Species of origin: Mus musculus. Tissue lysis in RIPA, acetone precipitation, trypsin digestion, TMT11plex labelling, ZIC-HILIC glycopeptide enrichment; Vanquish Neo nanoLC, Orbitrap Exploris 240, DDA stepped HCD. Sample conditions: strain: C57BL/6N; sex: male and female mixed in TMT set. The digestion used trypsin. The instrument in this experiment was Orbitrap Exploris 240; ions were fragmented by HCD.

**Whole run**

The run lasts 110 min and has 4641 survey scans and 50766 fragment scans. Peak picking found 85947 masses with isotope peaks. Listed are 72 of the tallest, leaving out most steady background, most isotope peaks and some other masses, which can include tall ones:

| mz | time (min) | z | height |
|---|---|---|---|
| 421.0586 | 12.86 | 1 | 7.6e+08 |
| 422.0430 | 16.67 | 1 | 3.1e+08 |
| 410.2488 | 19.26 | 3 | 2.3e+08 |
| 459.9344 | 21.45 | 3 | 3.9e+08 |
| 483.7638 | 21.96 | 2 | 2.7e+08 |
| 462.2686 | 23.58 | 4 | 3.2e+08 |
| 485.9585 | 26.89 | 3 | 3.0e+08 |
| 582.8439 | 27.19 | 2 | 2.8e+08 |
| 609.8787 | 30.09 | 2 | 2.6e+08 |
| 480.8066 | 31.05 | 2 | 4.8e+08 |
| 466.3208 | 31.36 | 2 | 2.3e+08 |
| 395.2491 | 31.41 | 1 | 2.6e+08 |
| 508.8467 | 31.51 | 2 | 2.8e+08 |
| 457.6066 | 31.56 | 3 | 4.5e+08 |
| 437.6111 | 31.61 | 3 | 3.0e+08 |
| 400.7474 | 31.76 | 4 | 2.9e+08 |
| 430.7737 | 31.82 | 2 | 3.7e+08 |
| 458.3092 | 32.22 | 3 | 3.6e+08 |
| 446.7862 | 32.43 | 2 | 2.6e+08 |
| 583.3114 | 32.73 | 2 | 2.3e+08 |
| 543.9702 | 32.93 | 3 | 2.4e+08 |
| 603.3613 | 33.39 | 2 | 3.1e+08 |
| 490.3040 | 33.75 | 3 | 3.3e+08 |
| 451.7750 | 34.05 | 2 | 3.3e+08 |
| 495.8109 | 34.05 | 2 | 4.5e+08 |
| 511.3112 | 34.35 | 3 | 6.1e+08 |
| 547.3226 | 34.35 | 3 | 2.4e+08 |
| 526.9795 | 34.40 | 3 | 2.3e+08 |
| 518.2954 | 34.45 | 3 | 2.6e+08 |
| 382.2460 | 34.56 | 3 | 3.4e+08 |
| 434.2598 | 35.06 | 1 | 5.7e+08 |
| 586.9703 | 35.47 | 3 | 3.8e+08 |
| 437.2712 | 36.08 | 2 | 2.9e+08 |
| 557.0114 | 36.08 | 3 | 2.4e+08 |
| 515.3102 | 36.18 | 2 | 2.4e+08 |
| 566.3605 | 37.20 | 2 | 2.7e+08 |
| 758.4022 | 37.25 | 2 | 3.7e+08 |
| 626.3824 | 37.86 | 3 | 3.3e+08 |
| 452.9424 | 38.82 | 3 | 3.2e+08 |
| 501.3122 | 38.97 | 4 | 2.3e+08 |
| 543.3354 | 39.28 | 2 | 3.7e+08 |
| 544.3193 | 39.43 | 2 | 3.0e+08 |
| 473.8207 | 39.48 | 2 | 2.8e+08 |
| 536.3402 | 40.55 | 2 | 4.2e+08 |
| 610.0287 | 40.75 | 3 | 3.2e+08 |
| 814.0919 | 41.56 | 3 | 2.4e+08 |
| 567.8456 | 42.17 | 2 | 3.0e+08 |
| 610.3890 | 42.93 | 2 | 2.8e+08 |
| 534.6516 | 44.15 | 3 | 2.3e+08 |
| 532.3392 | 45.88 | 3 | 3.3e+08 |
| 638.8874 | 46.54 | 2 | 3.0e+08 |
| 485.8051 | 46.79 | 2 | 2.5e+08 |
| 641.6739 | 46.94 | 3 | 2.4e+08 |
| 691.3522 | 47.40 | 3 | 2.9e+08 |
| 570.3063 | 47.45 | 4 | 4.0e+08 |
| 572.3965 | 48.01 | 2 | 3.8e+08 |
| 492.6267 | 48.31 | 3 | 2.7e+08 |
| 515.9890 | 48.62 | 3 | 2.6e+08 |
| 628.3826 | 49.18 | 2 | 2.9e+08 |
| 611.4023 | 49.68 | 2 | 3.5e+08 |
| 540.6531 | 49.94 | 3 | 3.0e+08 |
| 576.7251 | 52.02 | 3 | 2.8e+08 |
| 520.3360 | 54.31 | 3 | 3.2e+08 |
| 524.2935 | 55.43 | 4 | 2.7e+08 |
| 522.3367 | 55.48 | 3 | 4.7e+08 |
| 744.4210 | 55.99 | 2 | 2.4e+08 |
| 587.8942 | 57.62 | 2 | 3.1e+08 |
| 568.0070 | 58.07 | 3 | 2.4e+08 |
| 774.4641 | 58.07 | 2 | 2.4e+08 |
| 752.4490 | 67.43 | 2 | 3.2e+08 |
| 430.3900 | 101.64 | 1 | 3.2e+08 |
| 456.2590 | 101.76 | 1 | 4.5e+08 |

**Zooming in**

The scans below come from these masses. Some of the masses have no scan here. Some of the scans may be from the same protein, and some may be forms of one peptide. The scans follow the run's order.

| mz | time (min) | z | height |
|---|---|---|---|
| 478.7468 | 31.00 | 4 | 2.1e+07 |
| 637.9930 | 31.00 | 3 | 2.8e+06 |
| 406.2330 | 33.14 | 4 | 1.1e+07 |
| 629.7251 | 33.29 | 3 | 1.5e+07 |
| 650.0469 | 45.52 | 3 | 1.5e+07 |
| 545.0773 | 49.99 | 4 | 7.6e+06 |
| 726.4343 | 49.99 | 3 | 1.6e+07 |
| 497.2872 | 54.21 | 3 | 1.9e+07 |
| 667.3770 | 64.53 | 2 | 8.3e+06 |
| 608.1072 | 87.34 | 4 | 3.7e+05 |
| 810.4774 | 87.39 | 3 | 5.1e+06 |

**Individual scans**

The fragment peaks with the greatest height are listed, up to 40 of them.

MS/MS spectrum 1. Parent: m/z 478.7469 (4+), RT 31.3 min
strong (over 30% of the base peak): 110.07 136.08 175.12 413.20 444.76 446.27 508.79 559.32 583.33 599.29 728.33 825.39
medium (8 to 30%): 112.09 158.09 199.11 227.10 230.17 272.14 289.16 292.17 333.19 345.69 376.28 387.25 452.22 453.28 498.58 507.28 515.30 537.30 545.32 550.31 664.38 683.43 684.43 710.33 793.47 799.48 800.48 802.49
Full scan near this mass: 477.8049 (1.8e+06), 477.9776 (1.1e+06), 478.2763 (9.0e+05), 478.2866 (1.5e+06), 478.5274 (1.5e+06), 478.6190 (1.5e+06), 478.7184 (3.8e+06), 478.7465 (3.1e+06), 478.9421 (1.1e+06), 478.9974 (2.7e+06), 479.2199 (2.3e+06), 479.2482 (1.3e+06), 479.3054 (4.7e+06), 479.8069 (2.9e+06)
Possible sequences:
#1 (+229.16)-GYGYSRPPDRDFPR - 0.90
Protein: Serine hydrolase BPHL (Bphl, Q8R164)
Interpreted peaks: y1 at 175.12, imm. Y at 136.08, whole tag at 230.17, b3 at 507.28, imm. R-NH3 at 112.09, y1-NH3 at 158.09, b11(3+) at 498.58, y5(2+) at 345.69

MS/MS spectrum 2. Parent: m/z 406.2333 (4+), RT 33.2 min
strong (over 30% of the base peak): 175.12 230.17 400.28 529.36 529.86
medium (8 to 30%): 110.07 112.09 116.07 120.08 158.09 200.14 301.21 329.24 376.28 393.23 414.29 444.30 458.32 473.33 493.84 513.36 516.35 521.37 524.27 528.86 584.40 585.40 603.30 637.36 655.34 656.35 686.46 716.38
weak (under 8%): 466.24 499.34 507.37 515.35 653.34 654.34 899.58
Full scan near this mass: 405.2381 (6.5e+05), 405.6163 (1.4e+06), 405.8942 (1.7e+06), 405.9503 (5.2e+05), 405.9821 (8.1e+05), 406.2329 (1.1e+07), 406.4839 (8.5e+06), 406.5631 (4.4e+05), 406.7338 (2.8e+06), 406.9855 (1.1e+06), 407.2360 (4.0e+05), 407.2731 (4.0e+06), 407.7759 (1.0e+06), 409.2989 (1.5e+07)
Possible sequences:
#1 (+229.16)-VAVNGVHLHYQR - 0.99
Protein: Serine hydrolase BPHL (Bphl, Q8R164)
Interpreted peaks: y1 at 175.12, whole tag at 230.17, b2 at 400.28, imm. H at 110.07, y1-NH3 at 158.09, y4 at 603.30, b1 at 329.24, y5 at 716.38, imm. R-NH3 at 112.09, b3 at 499.34, y3 at 466.24

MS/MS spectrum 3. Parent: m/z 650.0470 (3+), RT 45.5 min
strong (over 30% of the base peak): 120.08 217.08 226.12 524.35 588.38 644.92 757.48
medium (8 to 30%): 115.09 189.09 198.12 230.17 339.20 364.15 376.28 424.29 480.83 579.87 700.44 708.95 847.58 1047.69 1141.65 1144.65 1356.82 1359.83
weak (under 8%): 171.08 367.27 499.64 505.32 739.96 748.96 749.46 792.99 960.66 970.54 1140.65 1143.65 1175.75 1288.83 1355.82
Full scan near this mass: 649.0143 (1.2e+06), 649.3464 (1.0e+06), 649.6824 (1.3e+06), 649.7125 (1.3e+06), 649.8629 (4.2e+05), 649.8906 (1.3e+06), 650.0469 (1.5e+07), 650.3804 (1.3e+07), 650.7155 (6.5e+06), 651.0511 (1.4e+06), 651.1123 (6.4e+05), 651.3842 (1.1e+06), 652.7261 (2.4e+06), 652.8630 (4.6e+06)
Possible sequences:
#1 TDFAPQLQSLNK(+229.16)K(+229.16) - 0.99
Protein: Serine hydrolase BPHL (Bphl, Q8R164)
Interpreted peaks: imm. F at 120.08, y9(2+) at 757.48, y7(2+) at 644.92, b2 at 217.08, int. PQ at 226.12, y6(2+) at 588.38, y5(2+) at 524.35, b3 at 364.15, whole tag at 230.17, y8(2+) at 708.95, y8-NH3(2+) at 700.44, y5 at 1047.69, a2 at 189.09, y6-NH3(2+) at 579.87, int. PQL at 339.20, int. PQ-CO at 198.12, y1 at 376.28, y4(2+) at 480.83, y3 at 847.58, y3(2+) at 424.29, y7 at 1288.83, y6 at 1175.75, y9-NH3(2+) M+1 at 749.46, y10(2+) at 792.99, y9-NH3(2+) at 748.96, y4 at 960.66, y2(2+) at 367.27

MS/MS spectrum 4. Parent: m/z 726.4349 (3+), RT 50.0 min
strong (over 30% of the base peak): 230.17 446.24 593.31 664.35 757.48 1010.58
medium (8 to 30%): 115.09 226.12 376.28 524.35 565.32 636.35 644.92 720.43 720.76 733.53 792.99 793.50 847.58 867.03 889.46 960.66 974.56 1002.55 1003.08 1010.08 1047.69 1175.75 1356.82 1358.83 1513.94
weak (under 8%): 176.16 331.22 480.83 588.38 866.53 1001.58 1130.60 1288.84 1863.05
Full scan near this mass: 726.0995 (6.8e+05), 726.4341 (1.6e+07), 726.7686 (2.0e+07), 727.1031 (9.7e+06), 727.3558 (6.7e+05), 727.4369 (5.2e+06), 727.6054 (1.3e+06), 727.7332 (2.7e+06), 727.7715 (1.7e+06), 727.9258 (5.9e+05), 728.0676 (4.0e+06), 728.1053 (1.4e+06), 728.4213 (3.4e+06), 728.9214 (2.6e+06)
Compared with scan 3, this peptide measures about 229.16 Da heavier. Shared peaks include scan 3's y5, y5(2+), y6, y6(2+), y7, y7(2+), y9(2+) and y10(2+). Shifted by that mass: scan 3's b2 to 446.24, b3 to 593.31.
Possible sequences:
#1 (+229.16)-TDFAPQLQSLNK(+229.16)K(+229.16) - 0.99
Protein: Serine hydrolase BPHL (Bphl, Q8R164)
Interpreted peaks: b4 at 664.35, whole tag at 230.17, b2 at 446.24, y9(2+) at 757.48, b3 at 593.31, b6 at 889.46, y5 at 1047.69, int. PQ at 226.12, y1 at 376.28, y3 at 847.58, precursor-NH3(3+) at 720.76, a4 at 636.35, y6 at 1175.75, y5(2+) at 524.35, y9 at 1513.94, b7 at 1002.55, precursor-H2O(3+) at 720.43, y4 at 960.66, y10(2+) M+1 at 793.50, y11(2+) M+1 at 867.03, a3 at 565.32, y7(2+) at 644.92, y2 at 733.53, y10(2+) at 792.99, b1 at 331.22, y7 at 1288.84, y6(2+) at 588.38, y11(2+) at 866.53, b8 at 1130.60, y4(2+) at 480.83

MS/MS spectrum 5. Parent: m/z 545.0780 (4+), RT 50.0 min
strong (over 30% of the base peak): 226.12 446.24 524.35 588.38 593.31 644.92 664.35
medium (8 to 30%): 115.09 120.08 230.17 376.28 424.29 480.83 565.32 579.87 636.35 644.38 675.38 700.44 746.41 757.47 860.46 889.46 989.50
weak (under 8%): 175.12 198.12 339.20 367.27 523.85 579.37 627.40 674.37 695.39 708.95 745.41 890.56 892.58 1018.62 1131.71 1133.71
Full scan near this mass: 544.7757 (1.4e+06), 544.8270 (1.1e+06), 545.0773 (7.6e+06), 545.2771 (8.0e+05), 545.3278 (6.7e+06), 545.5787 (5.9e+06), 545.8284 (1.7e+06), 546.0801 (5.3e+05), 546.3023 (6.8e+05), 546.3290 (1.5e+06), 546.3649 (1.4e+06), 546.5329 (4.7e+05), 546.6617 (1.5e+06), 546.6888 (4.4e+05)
The same neutral mass as scan 4, in a different charge state and at about the same time. Shared peaks include scan 4's b4, b6, y1, y4(2+), y5(2+), y6(2+), y7(2+) and y9(2+).
Possible sequences:
#1 (+229.16)-TDFAPQLQSLNK(+229.16)K(+229.16) - 0.99
Protein: Serine hydrolase BPHL (Bphl, Q8R164)
Interpreted peaks: b4 at 664.35, y5(2+) at 524.35, b3 at 593.31, y6(2+) at 588.38, y7(2+) at 644.92, b2 at 446.24, int. PQ at 226.12, b6 at 889.46, whole tag at 230.17, y4(2+) at 480.83, y8-NH3(2+) at 700.44, a4 at 636.35, y6-NH3(2+) at 579.87, y3(2+) at 424.29, imm. F at 120.08, y1 at 376.28, y9(2+) at 757.47, a3 at 565.32, y8(2+) at 708.95, y6-H2O(2+) at 579.37, int. PQ-CO at 198.12, int. PQL at 339.20, y2(2+) at 367.27

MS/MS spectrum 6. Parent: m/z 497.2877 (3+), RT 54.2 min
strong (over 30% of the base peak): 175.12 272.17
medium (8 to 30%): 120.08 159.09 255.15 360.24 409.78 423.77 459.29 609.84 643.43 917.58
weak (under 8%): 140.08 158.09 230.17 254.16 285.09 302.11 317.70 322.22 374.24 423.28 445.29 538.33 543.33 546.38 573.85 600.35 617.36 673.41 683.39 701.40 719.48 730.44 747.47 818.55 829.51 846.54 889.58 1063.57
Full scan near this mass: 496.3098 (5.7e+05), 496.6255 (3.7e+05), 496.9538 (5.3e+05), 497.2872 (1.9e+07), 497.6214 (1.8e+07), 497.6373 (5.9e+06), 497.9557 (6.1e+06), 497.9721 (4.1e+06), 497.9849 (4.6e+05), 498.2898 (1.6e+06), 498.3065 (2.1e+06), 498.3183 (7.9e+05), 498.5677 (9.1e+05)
Possible sequences:
#1 (+229.16)-RFTLVAWDPR - 0.99
Protein: Serine hydrolase BPHL (Bphl, Q8R164)
Interpreted peaks: y2 at 272.17, y1 at 175.12, imm. W at 159.09, b8(2+) at 609.84, imm. F at 120.08, b5(2+) at 423.77, y2-NH3 at 255.15, b6(2+) at 459.29, b6 at 917.58, b4-NH3 at 730.44, b4 at 747.47, b5 at 846.54, b3-NH3 at 617.36, a6 at 889.58, b4(2+) at 374.24, b5-NH3 at 829.51, whole tag at 230.17, a5 at 818.55, y2-H2O at 254.16, a4 at 719.48, b3(2+) at 317.70, int. WD at 302.11, y1-NH3 at 158.09

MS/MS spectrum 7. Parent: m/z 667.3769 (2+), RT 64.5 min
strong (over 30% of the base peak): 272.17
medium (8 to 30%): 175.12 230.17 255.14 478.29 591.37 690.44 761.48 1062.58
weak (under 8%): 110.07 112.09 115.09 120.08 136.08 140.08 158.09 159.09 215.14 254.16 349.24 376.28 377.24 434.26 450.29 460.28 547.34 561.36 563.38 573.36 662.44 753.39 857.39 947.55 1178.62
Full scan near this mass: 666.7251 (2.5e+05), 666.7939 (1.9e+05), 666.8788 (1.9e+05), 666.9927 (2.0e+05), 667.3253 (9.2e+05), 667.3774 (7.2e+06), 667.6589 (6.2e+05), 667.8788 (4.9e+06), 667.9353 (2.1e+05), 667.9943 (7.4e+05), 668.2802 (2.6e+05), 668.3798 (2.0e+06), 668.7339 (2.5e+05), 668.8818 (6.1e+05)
Compared with scan 6, the neutral mass is about 156.10 Da lighter. Recurring here: that scan's y1 and y2. Moved by the same mass: that scan's b4 to 591.37 (b3 here), b5 to 690.44 (b4 here), b6 to 761.48 (b5 here).
Possible sequences:
#1 (+229.16)-FTLVAWDPR - 0.99
Protein: Serine hydrolase BPHL (Bphl, Q8R164)
Interpreted peaks: y2 at 272.17, y1 at 175.12, b3 at 591.37, b4 at 690.44, b7 at 1062.58, b2 at 478.29, b5 at 761.48, whole tag at 230.17, y2-NH3 at 255.14, b1 at 377.24, imm. F at 120.08, a3 at 563.38, a1 at 349.24, y2-H2O at 254.16, a4 at 662.44, y1-NH3 at 158.09, b3-H2O at 573.36, imm. W at 159.09, imm. R-NH3 at 112.09, a2 at 450.29, b6 at 947.55, int. TL at 215.14, b2-H2O at 460.28

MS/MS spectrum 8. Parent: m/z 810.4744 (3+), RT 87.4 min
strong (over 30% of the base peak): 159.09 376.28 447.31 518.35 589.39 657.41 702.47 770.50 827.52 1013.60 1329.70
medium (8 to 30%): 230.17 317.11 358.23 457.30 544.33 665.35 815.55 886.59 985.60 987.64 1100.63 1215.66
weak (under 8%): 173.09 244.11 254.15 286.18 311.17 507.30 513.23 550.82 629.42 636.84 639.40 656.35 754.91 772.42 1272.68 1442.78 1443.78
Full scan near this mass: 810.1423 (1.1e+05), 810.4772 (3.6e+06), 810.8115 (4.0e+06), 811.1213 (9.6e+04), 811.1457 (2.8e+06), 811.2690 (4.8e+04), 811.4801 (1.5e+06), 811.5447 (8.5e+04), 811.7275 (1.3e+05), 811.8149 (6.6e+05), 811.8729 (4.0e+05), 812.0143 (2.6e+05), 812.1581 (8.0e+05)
Possible sequences:
#1 (+229.16)-QVSLLGWSDGGITALIAAAK(+229.16) - 0.99
Protein: Serine hydrolase BPHL (Bphl, Q8R164)
Interpreted peaks: y4 at 589.39, y3 at 518.35, b6 at 827.52, b5 at 770.50, y2 at 447.31, y5 at 702.47, y1 at 376.28, b4 at 657.41, b7 at 1013.60, b11 at 1329.70, imm. W at 159.09, whole tag at 230.17, y6 at 815.55, b3 at 544.33, b2 at 457.30, b9 at 1215.66, y8 at 987.64, a7 at 985.60, b8 at 1100.63, y7 at 886.59, b1 at 358.23, int. SDGG at 317.11, b10 at 1272.68, b4-H2O at 639.40, int. ITA at 286.18, int. TA at 173.09, int. GW at 244.11, a4 at 629.42, b12 M+1 at 1443.78, b12 at 1442.78

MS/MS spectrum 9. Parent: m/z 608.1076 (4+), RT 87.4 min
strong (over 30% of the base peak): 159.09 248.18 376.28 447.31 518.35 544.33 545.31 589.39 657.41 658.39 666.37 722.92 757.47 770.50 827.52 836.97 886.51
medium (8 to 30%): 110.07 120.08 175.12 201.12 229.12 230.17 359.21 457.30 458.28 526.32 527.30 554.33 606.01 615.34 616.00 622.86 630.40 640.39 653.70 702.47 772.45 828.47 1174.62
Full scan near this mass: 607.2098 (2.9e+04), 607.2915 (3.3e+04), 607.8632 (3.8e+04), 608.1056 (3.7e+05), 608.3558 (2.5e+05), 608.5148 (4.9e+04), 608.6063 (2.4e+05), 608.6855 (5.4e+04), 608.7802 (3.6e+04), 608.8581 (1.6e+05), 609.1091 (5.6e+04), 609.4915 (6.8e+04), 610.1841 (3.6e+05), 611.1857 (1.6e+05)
Same neutral mass as scan 8, at another charge and at about the same time. The peaks in common include scan 8's b4, b5, b6, y1, y2, y3, y4 and y5.
Possible sequences:
#1 (+229.16)-QVSLLGWSDGGITALIAAAK(+229.16) - 0.99
Protein: Serine hydrolase BPHL (Bphl, Q8R164)
Interpreted peaks: y3 at 518.35, y4 at 589.39, imm. W at 159.09, b4 at 657.41, b6 at 827.52, y1 at 376.28, y2 at 447.31, b3 at 544.33, b5 at 770.50, whole tag at 230.17, b3-NH3 at 527.30, y5 at 702.47, b4-NH3 at 640.39, int. SL at 201.12, b3-H2O at 526.32, b2 at 457.30

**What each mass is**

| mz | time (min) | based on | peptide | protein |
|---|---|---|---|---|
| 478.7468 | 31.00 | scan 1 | (+229.16)-GYGYSRPPDRDFPR | Bphl |
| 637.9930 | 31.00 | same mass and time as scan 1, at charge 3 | (+229.16)-GYGYSRPPDRDFPR | Bphl |
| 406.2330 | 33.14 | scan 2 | (+229.16)-VAVNGVHLHYQR | Bphl |
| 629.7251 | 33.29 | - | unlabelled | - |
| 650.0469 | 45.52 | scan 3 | TDFAPQLQSLNK(+229.16)K(+229.16) | Bphl |
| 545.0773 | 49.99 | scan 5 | (+229.16)-TDFAPQLQSLNK(+229.16)K(+229.16) | Bphl |
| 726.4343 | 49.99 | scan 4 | (+229.16)-TDFAPQLQSLNK(+229.16)K(+229.16) | Bphl |
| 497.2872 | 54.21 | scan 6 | (+229.16)-RFTLVAWDPR | Bphl |
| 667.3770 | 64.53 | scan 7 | (+229.16)-FTLVAWDPR | Bphl |
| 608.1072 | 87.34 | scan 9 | (+229.16)-QVSLLGWSDGGITALIAAAK(+229.16) | Bphl |
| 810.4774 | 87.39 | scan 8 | (+229.16)-QVSLLGWSDGGITALIAAAK(+229.16) | Bphl |

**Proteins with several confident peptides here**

- Scans 1, 2, 3, 4, 5, 6, 7, 8 and 9: 6 peptides of Serine hydrolase BPHL (Bphl, Q8R164). These scans cover residues 44-55, 75-111 and 132-151 of its 291 residues.